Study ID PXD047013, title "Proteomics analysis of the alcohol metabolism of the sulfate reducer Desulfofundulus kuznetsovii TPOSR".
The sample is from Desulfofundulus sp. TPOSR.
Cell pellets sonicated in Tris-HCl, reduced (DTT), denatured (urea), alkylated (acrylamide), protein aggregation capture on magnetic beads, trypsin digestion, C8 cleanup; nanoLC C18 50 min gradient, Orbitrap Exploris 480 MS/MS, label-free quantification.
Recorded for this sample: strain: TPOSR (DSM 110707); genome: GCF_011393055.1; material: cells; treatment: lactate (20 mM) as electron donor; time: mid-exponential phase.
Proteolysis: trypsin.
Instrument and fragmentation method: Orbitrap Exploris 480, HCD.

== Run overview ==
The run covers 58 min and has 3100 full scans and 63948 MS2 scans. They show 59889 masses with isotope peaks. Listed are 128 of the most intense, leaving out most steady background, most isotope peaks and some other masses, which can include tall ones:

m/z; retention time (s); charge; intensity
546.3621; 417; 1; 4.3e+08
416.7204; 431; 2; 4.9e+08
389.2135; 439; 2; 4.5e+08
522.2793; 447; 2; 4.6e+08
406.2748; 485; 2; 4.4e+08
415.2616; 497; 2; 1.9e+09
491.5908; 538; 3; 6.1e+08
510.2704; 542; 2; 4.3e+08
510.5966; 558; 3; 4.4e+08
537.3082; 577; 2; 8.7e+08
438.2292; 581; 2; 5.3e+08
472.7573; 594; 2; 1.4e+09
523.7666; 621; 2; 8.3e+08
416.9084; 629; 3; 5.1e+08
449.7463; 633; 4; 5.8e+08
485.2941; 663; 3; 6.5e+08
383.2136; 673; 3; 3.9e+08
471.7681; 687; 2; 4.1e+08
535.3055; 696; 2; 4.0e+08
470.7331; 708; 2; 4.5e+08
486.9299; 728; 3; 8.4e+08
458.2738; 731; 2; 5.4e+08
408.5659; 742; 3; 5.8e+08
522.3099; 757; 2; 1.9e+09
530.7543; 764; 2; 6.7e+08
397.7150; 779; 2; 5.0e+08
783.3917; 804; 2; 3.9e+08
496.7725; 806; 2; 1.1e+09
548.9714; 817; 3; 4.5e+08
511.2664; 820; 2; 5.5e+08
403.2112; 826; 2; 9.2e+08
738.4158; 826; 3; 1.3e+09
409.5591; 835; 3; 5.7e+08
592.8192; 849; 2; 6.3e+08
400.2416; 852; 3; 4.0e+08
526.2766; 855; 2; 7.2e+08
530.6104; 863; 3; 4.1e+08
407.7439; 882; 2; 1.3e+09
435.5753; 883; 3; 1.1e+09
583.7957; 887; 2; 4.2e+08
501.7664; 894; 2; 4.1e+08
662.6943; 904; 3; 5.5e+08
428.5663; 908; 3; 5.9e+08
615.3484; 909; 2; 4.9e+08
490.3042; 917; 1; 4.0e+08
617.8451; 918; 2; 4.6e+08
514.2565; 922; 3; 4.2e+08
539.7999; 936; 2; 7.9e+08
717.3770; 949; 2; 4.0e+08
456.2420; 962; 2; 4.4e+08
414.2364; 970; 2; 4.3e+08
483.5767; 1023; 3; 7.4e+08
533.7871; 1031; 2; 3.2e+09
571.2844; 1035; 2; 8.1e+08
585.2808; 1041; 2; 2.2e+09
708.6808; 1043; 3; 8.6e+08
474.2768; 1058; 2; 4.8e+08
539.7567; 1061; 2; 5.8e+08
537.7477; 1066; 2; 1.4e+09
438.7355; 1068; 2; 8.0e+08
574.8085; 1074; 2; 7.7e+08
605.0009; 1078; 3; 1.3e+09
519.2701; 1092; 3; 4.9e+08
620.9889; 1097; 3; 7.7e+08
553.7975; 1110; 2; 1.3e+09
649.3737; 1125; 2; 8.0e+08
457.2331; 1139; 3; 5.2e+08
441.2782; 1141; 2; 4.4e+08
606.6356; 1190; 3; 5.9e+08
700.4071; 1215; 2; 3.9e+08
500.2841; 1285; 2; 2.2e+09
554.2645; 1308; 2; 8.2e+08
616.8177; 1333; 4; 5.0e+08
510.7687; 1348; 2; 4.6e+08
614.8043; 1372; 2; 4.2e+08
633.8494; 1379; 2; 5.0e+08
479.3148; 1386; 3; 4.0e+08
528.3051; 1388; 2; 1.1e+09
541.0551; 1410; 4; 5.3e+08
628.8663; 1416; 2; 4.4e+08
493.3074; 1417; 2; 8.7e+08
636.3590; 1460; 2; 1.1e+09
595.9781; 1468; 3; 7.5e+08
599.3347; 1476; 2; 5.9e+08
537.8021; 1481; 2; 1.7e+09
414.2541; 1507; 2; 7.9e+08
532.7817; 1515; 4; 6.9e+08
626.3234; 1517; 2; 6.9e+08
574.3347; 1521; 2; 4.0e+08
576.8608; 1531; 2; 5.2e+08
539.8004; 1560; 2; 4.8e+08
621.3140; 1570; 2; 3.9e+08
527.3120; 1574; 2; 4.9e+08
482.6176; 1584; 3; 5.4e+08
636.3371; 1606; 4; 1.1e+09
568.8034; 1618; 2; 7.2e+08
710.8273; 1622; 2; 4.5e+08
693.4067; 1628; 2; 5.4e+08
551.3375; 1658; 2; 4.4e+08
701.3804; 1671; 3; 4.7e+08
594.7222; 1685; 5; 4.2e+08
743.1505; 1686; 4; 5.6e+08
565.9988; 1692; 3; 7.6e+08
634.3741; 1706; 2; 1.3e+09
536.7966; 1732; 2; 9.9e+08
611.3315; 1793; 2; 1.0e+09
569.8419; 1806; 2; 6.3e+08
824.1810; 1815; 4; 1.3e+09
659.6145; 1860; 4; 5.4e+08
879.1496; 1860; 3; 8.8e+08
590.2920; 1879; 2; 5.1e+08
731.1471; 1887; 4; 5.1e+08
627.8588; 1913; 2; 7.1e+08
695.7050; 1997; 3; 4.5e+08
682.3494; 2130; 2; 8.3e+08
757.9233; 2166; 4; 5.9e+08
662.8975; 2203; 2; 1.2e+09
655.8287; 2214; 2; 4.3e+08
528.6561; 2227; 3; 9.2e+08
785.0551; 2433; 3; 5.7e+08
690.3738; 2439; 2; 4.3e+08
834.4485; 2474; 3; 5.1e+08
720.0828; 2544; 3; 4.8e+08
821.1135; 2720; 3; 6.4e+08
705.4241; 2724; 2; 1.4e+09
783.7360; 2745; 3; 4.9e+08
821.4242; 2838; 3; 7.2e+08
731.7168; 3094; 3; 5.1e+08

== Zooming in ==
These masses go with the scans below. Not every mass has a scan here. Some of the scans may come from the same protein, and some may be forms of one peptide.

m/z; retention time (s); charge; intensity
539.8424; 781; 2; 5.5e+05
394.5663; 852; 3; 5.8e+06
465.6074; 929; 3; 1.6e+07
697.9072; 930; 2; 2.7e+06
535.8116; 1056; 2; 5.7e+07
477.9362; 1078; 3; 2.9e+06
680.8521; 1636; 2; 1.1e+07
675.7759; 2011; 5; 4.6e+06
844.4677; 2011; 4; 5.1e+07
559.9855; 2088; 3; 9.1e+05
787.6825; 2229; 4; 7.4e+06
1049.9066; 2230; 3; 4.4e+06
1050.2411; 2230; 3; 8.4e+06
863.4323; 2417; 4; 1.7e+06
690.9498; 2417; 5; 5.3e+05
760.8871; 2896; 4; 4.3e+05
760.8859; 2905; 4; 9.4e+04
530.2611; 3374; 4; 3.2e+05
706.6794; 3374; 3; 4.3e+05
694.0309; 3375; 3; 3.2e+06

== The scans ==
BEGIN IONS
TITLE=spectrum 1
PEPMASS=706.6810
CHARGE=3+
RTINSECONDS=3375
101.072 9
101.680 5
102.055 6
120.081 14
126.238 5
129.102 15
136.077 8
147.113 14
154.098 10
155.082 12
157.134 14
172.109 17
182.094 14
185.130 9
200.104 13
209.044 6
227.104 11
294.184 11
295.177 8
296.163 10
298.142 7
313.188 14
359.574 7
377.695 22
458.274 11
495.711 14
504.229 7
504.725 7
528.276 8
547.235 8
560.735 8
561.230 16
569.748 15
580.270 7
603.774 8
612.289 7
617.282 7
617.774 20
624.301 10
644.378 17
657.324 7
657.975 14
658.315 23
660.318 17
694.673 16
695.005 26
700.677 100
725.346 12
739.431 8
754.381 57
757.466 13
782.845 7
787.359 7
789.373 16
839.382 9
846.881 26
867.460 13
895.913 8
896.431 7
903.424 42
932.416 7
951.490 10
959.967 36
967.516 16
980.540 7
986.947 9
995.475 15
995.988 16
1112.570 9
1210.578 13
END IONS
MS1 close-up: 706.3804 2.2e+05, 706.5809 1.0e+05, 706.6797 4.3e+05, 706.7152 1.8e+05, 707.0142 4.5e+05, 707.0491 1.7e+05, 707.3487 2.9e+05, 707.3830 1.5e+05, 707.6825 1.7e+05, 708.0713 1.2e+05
Peaks accounted for: 700.677 prec-H2O+++; 754.381 y6; 903.424 y15++; 959.967 y16++; 846.881 y14++; 377.695 y6++; 172.109 a2; 789.373 y13++; 129.102 y1-H2O; 995.475 y17++; 147.113 y1; 182.094 b2-H2O; 157.134 int(AL-CO); 313.188 b3; 120.081 imm(F); 867.460 y7; 200.104 b2; 227.104 int(PE); 294.184 y2; 296.163 b3-NH3; 101.072 a1; 185.130 int(AL); 136.077 imm(Y); 528.276 y4; 295.177 b3-H2O; 657.324 y5; 298.142 int(PEA); 980.540 y8; 102.055 imm(E)
Peptide: QALLDEAVEMLIPEAYFK, carrying a calcium ion in place of two protons (+37.947 Da) at an undetermined site
Confidence: highly likely
Protein: Trigger factor (tig, A0A1M6IYP4, Desulfofundulus thermosubterraneus)

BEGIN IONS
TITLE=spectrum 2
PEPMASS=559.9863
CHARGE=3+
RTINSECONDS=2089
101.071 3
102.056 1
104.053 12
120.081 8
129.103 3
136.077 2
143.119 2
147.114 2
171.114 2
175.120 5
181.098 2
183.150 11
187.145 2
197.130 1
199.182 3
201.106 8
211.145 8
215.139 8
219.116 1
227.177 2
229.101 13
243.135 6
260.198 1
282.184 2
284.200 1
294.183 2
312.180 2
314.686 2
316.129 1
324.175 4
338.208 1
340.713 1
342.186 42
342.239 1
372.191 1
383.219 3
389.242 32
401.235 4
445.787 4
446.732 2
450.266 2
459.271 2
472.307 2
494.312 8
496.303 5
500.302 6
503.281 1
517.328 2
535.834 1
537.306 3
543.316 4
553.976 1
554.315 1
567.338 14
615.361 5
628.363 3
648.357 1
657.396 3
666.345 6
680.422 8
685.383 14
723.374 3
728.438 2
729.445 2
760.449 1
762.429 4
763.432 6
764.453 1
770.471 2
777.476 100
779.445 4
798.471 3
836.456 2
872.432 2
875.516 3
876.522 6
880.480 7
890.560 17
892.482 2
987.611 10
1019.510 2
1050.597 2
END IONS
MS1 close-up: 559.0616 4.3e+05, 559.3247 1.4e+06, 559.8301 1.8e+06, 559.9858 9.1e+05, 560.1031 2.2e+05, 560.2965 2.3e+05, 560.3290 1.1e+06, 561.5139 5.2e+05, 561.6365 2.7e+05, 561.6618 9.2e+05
Peaks accounted for: 685.383 b6; 104.053 imm(M); 880.480 y7; 666.345 y5; 500.302 b4; 401.235 b3; 779.445 y6; 383.219 b3-H2O; 798.471 b7; 628.363 b5; 129.103 y1-H2O; 101.071 imm(Q); 537.306 y4; 136.077 imm(Y); 472.307 a4; 147.114 y1; 450.266 b8++; 1050.597 y9; 770.471 a7; 314.686 b5++; 554.315 prec-NH3+++; 260.198 y2; 102.056 imm(E); 553.976 prec-H2O+++
Peptide: RLMVQGLTLENYLK
Confidence: almost certain
Protein: Trigger factor (tig, A0A1M6IYP4, Desulfofundulus thermosubterraneus)

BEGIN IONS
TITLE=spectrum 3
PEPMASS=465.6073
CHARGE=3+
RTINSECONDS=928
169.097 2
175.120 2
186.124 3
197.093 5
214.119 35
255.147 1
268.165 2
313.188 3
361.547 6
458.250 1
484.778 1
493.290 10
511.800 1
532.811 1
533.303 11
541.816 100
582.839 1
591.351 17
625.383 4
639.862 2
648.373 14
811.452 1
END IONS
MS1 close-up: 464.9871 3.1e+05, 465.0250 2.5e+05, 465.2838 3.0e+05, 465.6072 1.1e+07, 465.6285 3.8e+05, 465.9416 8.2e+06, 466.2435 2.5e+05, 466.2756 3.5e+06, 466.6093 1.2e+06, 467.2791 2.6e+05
Peaks accounted for: 541.816 y10++; 214.119 b2; 591.351 y11++; 648.373 y12++; 533.303 y10-NH3++; 493.290 y9++; 361.547 y10+++; 197.093 b2-NH3; 625.383 y6; 186.124 a2; 313.188 b3; 639.862 y12-NH3++; 169.097 int(AP); 175.120 y1; 582.839 y11-NH3++; 255.147 y2-NH3; 458.250 int(PGFR); 484.778 y9-NH3++
Peptide: VNVPGFRPGKAPR
Confidence: almost certain
Protein: Trigger factor (tig, A0A1M6IYP4, Desulfofundulus thermosubterraneus)

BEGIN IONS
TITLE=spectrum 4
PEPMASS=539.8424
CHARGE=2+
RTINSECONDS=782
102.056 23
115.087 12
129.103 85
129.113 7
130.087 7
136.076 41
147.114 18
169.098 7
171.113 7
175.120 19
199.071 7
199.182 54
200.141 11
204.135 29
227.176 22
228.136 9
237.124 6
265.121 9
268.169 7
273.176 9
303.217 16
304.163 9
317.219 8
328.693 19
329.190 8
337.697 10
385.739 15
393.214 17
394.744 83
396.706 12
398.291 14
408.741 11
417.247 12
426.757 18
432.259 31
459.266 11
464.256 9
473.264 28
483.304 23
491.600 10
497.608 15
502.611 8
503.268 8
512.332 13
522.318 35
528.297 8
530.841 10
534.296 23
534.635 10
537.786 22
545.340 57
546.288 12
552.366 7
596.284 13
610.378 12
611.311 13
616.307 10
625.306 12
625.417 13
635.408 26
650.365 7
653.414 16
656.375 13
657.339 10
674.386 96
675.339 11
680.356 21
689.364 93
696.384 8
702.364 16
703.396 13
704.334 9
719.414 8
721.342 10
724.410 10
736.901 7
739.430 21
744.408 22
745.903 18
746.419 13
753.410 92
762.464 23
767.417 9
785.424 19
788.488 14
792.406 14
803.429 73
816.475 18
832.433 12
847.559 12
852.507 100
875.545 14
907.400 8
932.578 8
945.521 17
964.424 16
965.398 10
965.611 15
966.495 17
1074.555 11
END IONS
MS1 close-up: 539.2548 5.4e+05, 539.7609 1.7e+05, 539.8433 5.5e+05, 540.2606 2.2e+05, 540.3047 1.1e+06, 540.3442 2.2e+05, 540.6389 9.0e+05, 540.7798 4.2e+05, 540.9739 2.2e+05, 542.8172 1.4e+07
Peaks accounted for: 852.507 y7; 129.103 y1-H2O; 199.182 a2; 204.135 y2; 483.304 y8++; 762.464 b6; 102.056 imm(E); 227.176 b2; 739.430 y6; 426.757 y7++; 147.114 y1; 875.545 b7; 610.378 y5; 847.559 a7; 530.841 prec-H2O++; 932.578 b8; 317.219 y3; 130.087 y1-NH3; 129.113 imm(R)
Peptide: IILERHIGK
Confidence: almost certain
Protein: Trigger factor (tig, A0A1M6IYP4, Desulfofundulus thermosubterraneus)

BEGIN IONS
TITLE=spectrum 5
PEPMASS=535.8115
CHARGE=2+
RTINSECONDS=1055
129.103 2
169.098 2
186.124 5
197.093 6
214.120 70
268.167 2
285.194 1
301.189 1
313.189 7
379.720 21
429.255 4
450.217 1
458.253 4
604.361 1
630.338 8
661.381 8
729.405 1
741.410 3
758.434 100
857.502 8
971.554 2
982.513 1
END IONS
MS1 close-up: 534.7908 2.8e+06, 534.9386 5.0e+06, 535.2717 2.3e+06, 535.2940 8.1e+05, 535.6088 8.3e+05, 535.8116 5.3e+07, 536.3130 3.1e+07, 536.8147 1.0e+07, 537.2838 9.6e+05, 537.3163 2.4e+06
Compared with scan 3, the neutral mass is about 324.19 Da lighter. Shared peaks include that scan's b2 and b3. Moved by the same mass, divided by the ion's charge: scan 3's y6 to 301.189 (y3 here), y10++ to 379.720 (y7++ here), y11++ to 429.255 (y8++ here).
Peaks accounted for: 758.434 y7; 214.120 b2; 379.720 y7++; 661.381 y6; 857.502 y8; 313.189 b3; 197.093 b2-NH3; 186.124 a2; 458.253 int(PGFR); 429.255 y8++; 741.410 y7-NH3; 971.554 y9; 129.103 y1-H2O; 301.189 y3; 604.361 y5; 285.194 a3
Peptide: VNVPGFRPGK
Confidence: almost certain
Protein: Trigger factor (tig, A0A1M6IYP4, Desulfofundulus thermosubterraneus)

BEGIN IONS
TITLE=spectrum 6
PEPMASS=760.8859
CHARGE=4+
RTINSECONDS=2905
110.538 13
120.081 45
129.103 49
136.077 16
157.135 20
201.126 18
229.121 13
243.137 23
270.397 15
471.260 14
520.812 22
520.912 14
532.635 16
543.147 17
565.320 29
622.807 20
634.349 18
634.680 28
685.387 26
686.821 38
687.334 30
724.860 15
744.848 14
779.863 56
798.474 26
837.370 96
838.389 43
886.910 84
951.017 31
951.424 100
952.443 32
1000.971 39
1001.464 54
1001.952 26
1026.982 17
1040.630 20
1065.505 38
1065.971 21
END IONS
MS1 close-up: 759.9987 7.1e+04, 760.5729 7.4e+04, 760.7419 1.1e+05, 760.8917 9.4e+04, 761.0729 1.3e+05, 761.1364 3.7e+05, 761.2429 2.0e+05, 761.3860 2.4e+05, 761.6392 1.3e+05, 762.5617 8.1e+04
Peaks accounted for: 951.424 y16++; 837.370 y14++; 886.910 y15++; 779.863 y13++; 1001.464 y17++ isotope; 120.081 imm(F); 1000.971 y17++; 686.821 y11++; 565.320 y4; 685.387 b6; 798.474 b7; 243.137 b2; 520.812 b9++; 622.807 y10++; 201.126 int(TV); 136.077 imm(Y); 229.121 int(EV)
Peptide: IEKNTVLLEVEVDADQFSQAMDRAYR
Confidence: highly likely
Protein: Trigger factor (tig, A0A1M6IYP4, Desulfofundulus thermosubterraneus)

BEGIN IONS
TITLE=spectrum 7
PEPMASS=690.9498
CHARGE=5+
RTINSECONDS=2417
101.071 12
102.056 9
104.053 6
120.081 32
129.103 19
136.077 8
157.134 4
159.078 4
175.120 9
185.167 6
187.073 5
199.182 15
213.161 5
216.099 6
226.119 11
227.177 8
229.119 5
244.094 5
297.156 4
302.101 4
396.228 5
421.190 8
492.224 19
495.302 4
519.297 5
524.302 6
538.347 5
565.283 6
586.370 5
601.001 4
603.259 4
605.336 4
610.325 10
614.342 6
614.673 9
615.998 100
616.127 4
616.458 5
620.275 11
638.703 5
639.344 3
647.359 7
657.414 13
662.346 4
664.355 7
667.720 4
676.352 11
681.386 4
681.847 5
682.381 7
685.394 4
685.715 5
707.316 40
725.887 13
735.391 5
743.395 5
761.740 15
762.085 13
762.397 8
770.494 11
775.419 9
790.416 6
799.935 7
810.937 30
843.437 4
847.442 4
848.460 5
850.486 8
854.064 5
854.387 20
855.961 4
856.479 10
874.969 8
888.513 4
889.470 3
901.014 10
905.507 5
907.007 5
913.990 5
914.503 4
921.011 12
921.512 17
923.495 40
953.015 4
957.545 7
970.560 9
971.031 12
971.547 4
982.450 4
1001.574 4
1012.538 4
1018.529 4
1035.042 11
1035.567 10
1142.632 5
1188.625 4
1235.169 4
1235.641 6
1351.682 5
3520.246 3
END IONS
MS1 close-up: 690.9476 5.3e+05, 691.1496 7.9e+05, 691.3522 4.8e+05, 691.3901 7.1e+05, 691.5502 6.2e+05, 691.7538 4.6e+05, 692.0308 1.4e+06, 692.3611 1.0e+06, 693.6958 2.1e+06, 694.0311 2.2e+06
Peaks accounted for: 707.316 y6; 120.081 imm(F); 854.387 y7; 492.224 y4; 921.512 b16++ isotope; 761.740 b20+++; 101.071 imm(Q); 921.011 b16++; 1035.042 b18++; 620.275 y5; 856.479 b15++; 175.120 y1; 614.673 b16+++ isotope; 102.056 imm(E); 421.190 y3; 647.359 b17+++; 799.935 b14++; 104.053 imm(M); 614.342 b16+++; 743.395 b13++; 302.101 int(DAD); 603.259 y5-NH3; 914.503 b8; 982.450 y8
Peptide: MKANAERIEKNTVLLEVEVDADQFSQAMDR
Confidence: almost certain
Protein: Trigger factor (tig, A0A1M6IYP4, Desulfofundulus thermosubterraneus)

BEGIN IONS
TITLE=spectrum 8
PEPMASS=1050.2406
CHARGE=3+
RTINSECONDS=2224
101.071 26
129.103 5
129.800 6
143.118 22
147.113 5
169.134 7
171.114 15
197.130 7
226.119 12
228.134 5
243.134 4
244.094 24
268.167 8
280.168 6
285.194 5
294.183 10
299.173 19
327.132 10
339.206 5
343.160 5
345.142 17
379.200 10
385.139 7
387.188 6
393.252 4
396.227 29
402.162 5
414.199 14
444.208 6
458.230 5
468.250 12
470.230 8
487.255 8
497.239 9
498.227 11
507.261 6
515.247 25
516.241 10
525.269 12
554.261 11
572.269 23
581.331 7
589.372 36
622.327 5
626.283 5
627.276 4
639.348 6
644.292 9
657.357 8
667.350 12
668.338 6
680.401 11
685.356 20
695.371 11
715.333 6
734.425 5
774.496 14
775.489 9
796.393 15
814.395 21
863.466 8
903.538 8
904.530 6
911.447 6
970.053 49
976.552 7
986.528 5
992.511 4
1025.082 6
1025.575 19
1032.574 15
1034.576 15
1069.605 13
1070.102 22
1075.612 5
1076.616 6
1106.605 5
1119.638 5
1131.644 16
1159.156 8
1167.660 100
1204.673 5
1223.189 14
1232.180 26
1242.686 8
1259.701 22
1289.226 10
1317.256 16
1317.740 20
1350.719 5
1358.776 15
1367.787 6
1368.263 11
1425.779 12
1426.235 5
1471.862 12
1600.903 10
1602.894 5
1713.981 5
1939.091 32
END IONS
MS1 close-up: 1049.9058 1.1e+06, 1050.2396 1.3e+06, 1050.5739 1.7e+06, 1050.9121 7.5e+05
Peaks accounted for: 1167.660 y21++; 970.053 y17++; 589.372 y5; 1939.091 y17; 396.227 int(PVAQ); 1232.180 y22++; 101.071 imm(Q); 515.247 b5; 244.094 int(QD); 572.269 b6; 143.118 a2; 1070.102 y19++ isotope; 1259.701 y11; 814.395 b8; 685.356 b7; 299.173 b3; 1025.575 y18-NH3++; 345.142 int(QDT); 1131.644 y10; 1358.776 y12; 1032.574 y9; 796.393 b8-H2O; 171.114 b2; 774.496 y7; 414.199 b4; 1223.189 y22-H2O++; 1069.605 y19++; 468.250 int(PQLE); 226.119 int(QP); 667.350 b7-H2O; 1471.862 y13; 680.401 int(PQLELV); 498.227 b5-NH3; 554.261 b6-H2O; 1600.903 y14; 327.132 int(QDT-H2O); 294.183 y2; 497.239 b5-H2O; 1159.156 y21-NH3++; 657.357 a7; 903.538 y8; 268.167 int(PVA); 1242.686 y11-NH3; 487.255 a5; 197.130 y3++; 581.331 int(PQLEL); 911.447 b9; 444.208 int(VQDT); 387.188 int(DTGI); 1025.082 y18-H2O++; 228.134 int(VQ); 129.103 y1-H2O; 147.113 y1; 339.206 int(PQL); 402.162 int(QDTG); 343.160 int(VQD); 1713.981 y15; 243.134 int(IE); 992.511 b10-H2O; 393.252 y3
Peptide: AVQDTGIEPVAQPQLELVQVEEGKPVVFK as its M+1 isotope
Confidence: highly likely
Protein: Trigger factor (tig, A0A1M6IYP4, Desulfofundulus thermosubterraneus)

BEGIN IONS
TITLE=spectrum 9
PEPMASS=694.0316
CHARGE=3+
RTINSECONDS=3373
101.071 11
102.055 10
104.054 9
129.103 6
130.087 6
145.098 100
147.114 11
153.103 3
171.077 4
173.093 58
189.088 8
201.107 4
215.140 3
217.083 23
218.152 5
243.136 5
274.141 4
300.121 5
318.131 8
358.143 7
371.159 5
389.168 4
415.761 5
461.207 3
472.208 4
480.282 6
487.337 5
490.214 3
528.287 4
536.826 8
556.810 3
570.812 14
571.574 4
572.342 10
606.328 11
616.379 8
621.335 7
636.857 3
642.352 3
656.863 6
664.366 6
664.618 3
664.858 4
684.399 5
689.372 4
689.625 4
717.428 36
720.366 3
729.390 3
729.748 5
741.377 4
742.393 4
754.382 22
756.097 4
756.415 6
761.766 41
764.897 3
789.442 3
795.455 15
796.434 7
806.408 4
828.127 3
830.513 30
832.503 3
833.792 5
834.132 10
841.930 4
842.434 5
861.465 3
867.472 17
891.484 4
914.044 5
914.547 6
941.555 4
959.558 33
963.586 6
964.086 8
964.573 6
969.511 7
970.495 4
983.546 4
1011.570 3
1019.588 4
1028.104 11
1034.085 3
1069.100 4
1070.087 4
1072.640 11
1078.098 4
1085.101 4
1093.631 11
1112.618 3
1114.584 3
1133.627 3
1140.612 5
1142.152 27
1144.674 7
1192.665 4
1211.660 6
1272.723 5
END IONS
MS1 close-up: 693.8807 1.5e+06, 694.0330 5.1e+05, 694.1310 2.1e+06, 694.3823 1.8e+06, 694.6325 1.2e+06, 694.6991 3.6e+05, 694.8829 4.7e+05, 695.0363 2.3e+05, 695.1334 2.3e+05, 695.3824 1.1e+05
Against scan 1, this peptide measures about 37.95 Da lighter. Recurring here: scan 1's y1, y4, y6 and y7.
Peaks accounted for: 754.382 y6; 867.472 y7; 101.071 a1; 147.114 y1; 102.055 imm(E); 104.054 imm(M); 969.511 b9; 129.103 y1-H2O; 130.087 y1-NH3; 741.377 b7; 528.287 y4
Peptide: QALLDEAVEMLIPEAYFK
Confidence: highly likely
Protein: Trigger factor (tig, A0A1M6IYP4, Desulfofundulus thermosubterraneus)
Another precursor seems to contribute: TATDTPMEVARTLLEALEITERLAK [z=4] - 173.093 b2; 218.152 y2; 274.141 b3; 389.168 b4; 487.337 y4; 616.379 y5; 717.428 y6; 830.513 y7; 959.558 y8; 1072.640 y9; 1272.723 y11

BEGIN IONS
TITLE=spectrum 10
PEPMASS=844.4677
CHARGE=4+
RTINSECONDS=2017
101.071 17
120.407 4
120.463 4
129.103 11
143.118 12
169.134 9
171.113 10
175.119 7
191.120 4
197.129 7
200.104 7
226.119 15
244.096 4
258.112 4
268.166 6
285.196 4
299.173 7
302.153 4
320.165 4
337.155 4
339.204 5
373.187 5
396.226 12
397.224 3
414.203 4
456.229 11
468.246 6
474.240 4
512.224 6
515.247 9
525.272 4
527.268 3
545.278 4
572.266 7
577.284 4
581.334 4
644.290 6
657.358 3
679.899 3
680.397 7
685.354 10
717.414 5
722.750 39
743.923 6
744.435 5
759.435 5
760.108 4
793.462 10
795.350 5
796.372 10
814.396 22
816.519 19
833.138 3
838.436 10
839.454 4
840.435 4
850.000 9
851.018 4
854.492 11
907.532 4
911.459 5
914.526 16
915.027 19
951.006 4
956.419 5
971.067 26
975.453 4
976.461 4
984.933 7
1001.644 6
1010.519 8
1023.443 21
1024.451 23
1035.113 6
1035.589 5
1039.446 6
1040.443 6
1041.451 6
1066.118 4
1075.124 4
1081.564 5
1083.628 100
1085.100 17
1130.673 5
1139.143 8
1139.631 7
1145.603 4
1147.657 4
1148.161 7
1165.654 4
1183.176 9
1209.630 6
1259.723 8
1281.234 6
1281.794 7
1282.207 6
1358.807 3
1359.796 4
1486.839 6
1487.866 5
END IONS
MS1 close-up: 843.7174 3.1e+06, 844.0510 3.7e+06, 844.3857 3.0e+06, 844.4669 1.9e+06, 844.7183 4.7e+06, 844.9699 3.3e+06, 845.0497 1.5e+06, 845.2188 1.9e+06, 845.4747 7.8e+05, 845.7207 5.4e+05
Peaks accounted for: 1083.628 y19++; 722.750 y19+++; 971.067 y17++; 814.396 b8; 915.027 y16++ isotope; 816.519 y7; 101.071 imm(Q); 914.526 y16++; 226.119 int(QP); 143.118 a2; 396.226 int(PVAQ); 854.492 y23+++; 685.354 b7; 793.462 y14++; 796.372 b8-H2O; 171.113 b2; 169.134 int(PV-CO); 1183.176 y21++; 850.000 y15++; 515.247 b5; 1259.723 y11; 1139.143 y20-NH3++; 1010.519 b10; 680.397 int(PQLELV); 175.119 y1; 572.266 b6; 1148.161 y20++ isotope; 200.104 int(AQ); 299.173 b3; 197.129 int(PV); 1001.644 y9; 268.166 int(PVA); 1486.839 y13; 743.923 y13++; 468.246 int(PQLE); 1209.630 b12; 1281.234 y23++; 1035.113 y18++; 1081.564 b11; 911.459 b9; 339.204 int(PQL); 1130.673 y10; 1147.657 y20++; 581.334 int(PQLEL); 244.096 int(QD); 1075.124 y19-NH3++; 414.203 b4; 1358.807 y12; 657.358 a7; 679.899 y12++
Peptide: AVQDTGIEPVAQPQLELVQVEEGKPVVFKAR
Confidence: almost certain
Protein: Trigger factor (tig, A0A1M6IYP4, Desulfofundulus thermosubterraneus)
Another precursor seems to contribute: AFTATAGPGNTLMQEPM[+15.9949]SMAEAMR [z=3] - 320.165 b3; 577.284 y5; 795.350 y7; 1039.446 y9

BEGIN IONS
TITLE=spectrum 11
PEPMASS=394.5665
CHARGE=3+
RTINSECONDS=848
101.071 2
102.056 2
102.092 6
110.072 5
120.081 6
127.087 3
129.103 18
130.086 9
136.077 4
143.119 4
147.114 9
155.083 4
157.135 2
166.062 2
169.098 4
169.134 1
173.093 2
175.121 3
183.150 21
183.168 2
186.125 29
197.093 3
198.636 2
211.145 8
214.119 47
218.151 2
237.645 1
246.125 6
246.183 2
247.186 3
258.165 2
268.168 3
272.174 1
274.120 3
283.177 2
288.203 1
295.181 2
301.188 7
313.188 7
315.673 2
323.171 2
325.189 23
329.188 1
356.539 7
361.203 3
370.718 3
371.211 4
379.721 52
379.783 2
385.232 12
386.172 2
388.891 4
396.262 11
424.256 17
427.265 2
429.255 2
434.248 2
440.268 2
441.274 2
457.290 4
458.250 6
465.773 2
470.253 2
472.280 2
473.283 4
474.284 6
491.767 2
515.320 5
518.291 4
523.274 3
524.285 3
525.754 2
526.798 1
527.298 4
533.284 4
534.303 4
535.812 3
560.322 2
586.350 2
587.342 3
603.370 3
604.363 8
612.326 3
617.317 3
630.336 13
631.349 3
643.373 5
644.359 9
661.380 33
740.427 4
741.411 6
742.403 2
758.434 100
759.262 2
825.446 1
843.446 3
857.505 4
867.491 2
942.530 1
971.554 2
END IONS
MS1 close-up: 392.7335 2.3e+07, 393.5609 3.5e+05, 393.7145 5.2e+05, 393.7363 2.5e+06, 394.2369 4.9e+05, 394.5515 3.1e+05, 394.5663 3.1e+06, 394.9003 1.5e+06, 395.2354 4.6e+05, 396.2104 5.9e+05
Peaks accounted for: no assignments
Peptide: unassigned

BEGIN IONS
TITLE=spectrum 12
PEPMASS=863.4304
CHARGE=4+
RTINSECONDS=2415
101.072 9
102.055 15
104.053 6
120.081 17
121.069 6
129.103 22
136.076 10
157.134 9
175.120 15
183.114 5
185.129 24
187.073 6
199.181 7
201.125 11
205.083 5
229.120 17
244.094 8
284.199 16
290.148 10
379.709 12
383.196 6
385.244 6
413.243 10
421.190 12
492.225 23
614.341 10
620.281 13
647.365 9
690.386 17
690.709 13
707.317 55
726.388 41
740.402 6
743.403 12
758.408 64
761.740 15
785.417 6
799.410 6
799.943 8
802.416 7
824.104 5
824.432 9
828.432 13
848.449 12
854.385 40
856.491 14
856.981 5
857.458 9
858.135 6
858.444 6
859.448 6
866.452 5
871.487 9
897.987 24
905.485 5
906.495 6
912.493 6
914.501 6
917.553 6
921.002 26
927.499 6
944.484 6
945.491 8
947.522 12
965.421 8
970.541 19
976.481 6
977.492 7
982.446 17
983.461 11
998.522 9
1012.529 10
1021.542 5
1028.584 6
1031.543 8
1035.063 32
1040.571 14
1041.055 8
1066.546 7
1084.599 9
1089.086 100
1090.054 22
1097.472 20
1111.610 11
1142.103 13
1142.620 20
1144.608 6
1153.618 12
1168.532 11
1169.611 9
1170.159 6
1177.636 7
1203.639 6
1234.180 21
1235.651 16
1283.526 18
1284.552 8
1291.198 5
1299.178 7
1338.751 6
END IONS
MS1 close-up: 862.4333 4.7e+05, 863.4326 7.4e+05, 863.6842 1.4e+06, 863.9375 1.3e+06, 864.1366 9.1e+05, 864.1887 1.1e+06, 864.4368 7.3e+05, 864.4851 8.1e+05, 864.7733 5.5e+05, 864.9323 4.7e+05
The same neutral mass as scan 7, at another charge and at about the same time. The peaks in common include scan 7's b20+++, y1, y3, y4, y5, y6, y7 and y8.
Peaks accounted for: 707.317 y6; 854.385 y7; 1035.063 b18++; 921.002 b16++; 492.225 y4; 1097.472 y9; 970.541 b17++; 1283.526 y11; 120.081 imm(F); 690.386 b18+++; 982.446 y8; 761.740 b20+++; 102.055 imm(E); 175.120 y1; 856.491 b15++; 620.281 y5; 1142.103 b20++; 743.403 b13++; 421.190 y3; 1153.618 b10-H2O; 983.461 y17++; 290.148 y2; 614.341 b16+++; 101.072 imm(Q); 647.365 b17+++; 1084.599 b19++; 799.943 b14++; 965.421 y8-NH3; 1299.178 b23++; 1177.636 b21++; 104.053 imm(M); 912.493 b16-NH3++; 944.484 b25+++; 785.417 b21+++; 914.501 b8; 866.452 b23+++
Peptide: MKANAERIEKNTVLLEVEVDADQFSQAMDR
Confidence: almost certain
Protein: Trigger factor (tig, A0A1M6IYP4, Desulfofundulus thermosubterraneus)

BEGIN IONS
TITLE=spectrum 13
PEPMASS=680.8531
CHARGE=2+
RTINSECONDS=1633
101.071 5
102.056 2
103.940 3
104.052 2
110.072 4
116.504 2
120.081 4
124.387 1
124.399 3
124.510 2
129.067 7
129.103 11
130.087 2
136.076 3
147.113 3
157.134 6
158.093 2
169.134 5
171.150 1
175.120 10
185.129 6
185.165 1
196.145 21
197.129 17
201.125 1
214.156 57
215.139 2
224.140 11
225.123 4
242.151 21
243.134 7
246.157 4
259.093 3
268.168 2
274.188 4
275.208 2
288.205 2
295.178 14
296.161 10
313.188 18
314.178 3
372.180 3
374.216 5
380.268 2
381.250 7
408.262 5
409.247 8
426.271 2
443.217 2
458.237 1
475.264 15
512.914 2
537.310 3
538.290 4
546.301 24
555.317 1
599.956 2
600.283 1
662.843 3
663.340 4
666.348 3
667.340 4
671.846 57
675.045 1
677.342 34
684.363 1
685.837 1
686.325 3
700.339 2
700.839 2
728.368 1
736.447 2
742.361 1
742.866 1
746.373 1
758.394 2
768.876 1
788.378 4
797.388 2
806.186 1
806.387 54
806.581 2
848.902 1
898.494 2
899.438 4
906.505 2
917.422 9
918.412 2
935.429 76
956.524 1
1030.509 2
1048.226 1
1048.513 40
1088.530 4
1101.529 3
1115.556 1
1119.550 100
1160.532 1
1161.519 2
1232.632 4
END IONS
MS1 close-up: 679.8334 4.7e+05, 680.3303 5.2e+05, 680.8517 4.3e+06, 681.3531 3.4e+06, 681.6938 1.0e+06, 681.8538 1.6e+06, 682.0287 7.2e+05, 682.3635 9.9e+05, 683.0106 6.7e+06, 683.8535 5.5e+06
Peaks accounted for: 1119.550 y10; 935.429 y8; 671.846 prec-H2O++; 214.156 a2; 806.387 y7; 1048.513 y9; 677.342 y6; 546.301 y5; 242.151 b2; 313.188 b3; 475.264 y4; 295.178 b3-H2O; 224.140 b2-H2O; 296.161 b3-NH3; 175.120 y1; 917.422 y8-H2O; 409.247 b4-NH3; 243.134 int(LE); 185.129 int(IA); 157.134 int(IA-CO); 374.216 y3; 101.071 a1; 408.262 b4-H2O; 1232.632 y11; 788.378 y7-H2O; 225.123 b2-NH3; 246.157 y2; 538.290 b5-NH3; 537.310 b5-H2O; 259.093 int(EE); 666.348 b6-H2O; 372.180 int(LEE); 215.139 int(LE-CO); 443.217 int(ALEE); 102.056 imm(E); 426.271 b4; 797.388 b7-H2O; 1030.509 y9-H2O; 158.093 y1-NH3; 104.052 imm(M); 458.237 y4-NH3; 555.317 b5; 684.363 b6
Peptide: QIALEEMATQAR
Confidence: almost certain
Protein: UPF0145 protein SAMN02745219_00962 (SAMN02745219_00962, A0A1M6DLC1, Desulfofundulus thermosubterraneus)

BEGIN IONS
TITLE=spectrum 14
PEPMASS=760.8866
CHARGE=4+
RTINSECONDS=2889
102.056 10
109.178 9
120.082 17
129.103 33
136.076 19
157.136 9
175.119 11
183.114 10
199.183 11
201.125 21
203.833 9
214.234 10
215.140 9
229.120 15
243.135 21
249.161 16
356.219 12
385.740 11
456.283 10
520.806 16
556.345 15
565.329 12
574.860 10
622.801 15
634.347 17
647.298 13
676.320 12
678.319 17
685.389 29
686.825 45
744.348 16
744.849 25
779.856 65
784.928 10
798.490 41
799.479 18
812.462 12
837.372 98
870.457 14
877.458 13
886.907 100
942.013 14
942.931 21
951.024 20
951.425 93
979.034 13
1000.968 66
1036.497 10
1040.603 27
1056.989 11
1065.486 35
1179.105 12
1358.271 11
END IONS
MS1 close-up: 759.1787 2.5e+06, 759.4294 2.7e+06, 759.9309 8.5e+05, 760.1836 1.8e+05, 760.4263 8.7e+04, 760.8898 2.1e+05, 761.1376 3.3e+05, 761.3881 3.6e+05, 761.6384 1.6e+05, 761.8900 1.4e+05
Same precursor as scan 6 and at about the same time. The peaks in common include that scan's y4, y10++, y11++, y13++, y14++, y15++, y16++ and y17++.
Peaks accounted for: 886.907 y15++; 837.372 y14++; 951.425 y16++; 1000.968 y17++; 779.856 y13++; 686.825 y11++; 1065.486 y18++; 685.389 b6; 1040.603 b9; 744.849 y12++ isotope; 243.135 b2; 201.125 int(TV); 136.076 imm(Y); 678.319 y11-NH3++; 120.082 imm(F); 744.348 y12++; 520.806 b9++; 622.801 y10++; 229.120 int(EV); 565.329 y4; 356.219 int(LLE); 175.119 y1; 456.283 b8++; 102.056 imm(E); 183.114 int(TV-H2O); 215.140 a2
Peptide: IEKNTVLLEVEVDADQFSQAMDRAYR
Confidence: almost certain
Protein: Trigger factor (tig, A0A1M6IYP4, Desulfofundulus thermosubterraneus)

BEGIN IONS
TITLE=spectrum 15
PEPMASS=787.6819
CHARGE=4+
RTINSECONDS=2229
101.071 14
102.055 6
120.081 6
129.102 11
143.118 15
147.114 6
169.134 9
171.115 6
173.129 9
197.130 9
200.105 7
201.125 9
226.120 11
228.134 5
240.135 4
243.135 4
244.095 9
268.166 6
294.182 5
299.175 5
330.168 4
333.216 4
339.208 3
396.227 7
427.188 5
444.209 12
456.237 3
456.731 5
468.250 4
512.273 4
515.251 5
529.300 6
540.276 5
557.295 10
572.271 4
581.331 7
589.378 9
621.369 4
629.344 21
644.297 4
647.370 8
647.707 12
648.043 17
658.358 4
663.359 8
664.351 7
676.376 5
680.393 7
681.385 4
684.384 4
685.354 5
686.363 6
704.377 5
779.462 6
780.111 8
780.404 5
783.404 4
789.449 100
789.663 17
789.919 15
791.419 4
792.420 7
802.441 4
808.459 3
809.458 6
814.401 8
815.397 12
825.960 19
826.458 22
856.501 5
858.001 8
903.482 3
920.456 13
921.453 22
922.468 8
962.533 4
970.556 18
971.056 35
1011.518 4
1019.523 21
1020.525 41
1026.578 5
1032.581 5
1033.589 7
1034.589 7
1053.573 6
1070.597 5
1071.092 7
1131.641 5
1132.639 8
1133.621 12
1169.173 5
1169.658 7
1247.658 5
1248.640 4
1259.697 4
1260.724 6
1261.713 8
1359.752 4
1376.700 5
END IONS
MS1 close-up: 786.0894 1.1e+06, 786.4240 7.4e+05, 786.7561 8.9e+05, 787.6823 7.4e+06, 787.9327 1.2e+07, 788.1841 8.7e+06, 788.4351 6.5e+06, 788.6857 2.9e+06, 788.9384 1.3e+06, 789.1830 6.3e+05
Relative to scan 10, the neutral mass is about 227.14 Da lighter. The peaks in common include scan 10's b2, b3, b5, b6, b7 and b8. Moved by the same mass: scan 10's y7 to 589.378 (y5 here), y11 to 1032.581 (y9 here), y12 to 1131.641 (y10 here), y13 to 1259.697 (y11 here).
Peaks accounted for: 143.118 a2; 101.071 imm(Q); 129.102 y1-H2O; 589.378 y5; 197.130 y3++; 814.401 b8; 1034.589 y9 2nd isotope; 1033.589 y9 isotope; 102.055 imm(E); 171.115 b2; 120.081 imm(F); 147.114 y1; 515.251 b5; 294.182 y2; 1131.641 y10; 299.175 b3; 1032.581 y9; 685.354 b7; 572.271 b6; 1259.697 y11
Peptide: AVQDTGIEPVAQPQLELVQVEEGKPVVFK
Confidence: highly likely
Protein: Trigger factor (tig, A0A1M6IYP4, Desulfofundulus thermosubterraneus)

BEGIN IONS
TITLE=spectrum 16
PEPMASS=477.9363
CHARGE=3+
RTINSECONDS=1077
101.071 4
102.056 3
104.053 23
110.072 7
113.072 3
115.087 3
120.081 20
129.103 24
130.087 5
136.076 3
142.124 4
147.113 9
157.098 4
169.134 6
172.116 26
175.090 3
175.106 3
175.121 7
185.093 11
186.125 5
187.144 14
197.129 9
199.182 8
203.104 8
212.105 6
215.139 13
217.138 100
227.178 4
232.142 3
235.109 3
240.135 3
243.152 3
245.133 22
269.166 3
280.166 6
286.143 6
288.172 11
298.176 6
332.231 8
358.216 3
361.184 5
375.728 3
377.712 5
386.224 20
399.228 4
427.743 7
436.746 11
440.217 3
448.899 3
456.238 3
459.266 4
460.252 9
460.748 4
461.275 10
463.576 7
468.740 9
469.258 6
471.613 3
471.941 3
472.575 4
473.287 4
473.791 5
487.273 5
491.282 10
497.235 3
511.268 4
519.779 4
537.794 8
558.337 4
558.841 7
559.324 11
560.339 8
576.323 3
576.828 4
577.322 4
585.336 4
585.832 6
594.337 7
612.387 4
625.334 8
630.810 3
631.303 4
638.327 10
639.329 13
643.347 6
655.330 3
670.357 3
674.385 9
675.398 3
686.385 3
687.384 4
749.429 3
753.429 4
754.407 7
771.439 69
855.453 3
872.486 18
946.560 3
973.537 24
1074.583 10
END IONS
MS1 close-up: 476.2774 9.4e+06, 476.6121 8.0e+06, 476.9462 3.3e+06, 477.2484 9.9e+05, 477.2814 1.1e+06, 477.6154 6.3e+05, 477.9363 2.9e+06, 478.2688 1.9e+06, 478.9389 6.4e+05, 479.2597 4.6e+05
Peaks accounted for: 217.138 a2; 771.439 y7; 973.537 y9; 129.103 y1-H2O; 104.053 imm(M); 245.133 b2; 386.224 y7++; 872.486 y8; 187.144 int(LT-CO); 215.139 int(LT); 436.746 y8++; 185.093 int(TT-H2O); 1074.583 y10; 461.275 y4; 674.385 y6; 147.113 y1; 197.129 int(LT-H2O); 199.182 int(IL-CO); 560.339 y5; 625.334 int(PNVEGK); 332.231 y3; 537.794 y10++; 203.104 int(TT); 427.743 y8-H2O++; 594.337 y11++; 754.407 y7-NH3; 286.143 int(VEG); 212.105 int(PN); 643.347 b12++; 585.832 y11-H2O++ isotope; 130.087 y1-NH3; 487.273 y9++; 377.712 y7-NH3++; 186.125 int(GK); 585.336 y11-H2O++; 459.266 b4; 753.429 y7-H2O; 227.178 int(IL); 102.056 imm(E); 440.217 int(PNVE); 358.216 b3; 855.453 y8-NH3; 497.235 int(PNVEG)
Peptide: MILTTTPNVEGKK
Confidence: almost certain
Protein: UPF0145 protein SAMN02745219_00962 (SAMN02745219_00962, A0A1M6DLC1, Desulfofundulus thermosubterraneus)

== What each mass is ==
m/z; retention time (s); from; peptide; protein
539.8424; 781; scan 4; IILERHIGK; tig
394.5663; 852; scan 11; unlabelled; -
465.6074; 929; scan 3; VNVPGFRPGKAPR; tig
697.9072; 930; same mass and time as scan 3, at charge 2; VNVPGFRPGKAPR; tig
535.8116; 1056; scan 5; VNVPGFRPGK; tig
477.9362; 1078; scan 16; MILTTTPNVEGKK; UPF0145 protein SAMN02745219_00962 (A0A1M6DLC1)
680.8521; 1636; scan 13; QIALEEMATQAR; UPF0145 protein SAMN02745219_00962 (A0A1M6DLC1)
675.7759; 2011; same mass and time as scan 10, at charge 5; AVQDTGIEPVAQPQLELVQVEEGKPVVFKAR; tig
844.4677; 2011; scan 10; AVQDTGIEPVAQPQLELVQVEEGKPVVFKAR; tig
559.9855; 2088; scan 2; RLMVQGLTLENYLK; tig
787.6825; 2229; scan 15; AVQDTGIEPVAQPQLELVQVEEGKPVVFK; tig
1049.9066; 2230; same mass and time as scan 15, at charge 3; AVQDTGIEPVAQPQLELVQVEEGKPVVFK; tig
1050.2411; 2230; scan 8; AVQDTGIEPVAQPQLELVQVEEGKPVVFK as its M+1 isotope; tig
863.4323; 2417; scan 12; MKANAERIEKNTVLLEVEVDADQFSQAMDR; tig
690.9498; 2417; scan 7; MKANAERIEKNTVLLEVEVDADQFSQAMDR; tig
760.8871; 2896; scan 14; IEKNTVLLEVEVDADQFSQAMDRAYR; tig
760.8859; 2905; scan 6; IEKNTVLLEVEVDADQFSQAMDRAYR; tig
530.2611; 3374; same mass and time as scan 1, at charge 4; QALLDEAVEMLIPEAYFK plus a calcium ion in place of two protons (+37.947 Da), site not determined; tig
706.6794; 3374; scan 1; QALLDEAVEMLIPEAYFK plus a calcium ion in place of two protons (+37.947 Da), site not determined; tig
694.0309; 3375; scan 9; QALLDEAVEMLIPEAYFK; tig

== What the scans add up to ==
- Scans 1, 2, 3, 4, 5, 6, 7, 8, 9, 10, 12, 14 and 15: 9 peptides of Trigger factor (tig, A0A1M6IYP4, Desulfofundulus thermosubterraneus). These scans cover residues 1-33, 39-109 and 322-335 of its 438 residues.
- Scans 13 and 16: 2 peptides of UPF0145 protein SAMN02745219_00962 (SAMN02745219_00962, A0A1M6DLC1, Desulfofundulus thermosubterraneus). These scans cover residues 1-13 and 59-70 of its 104 residues.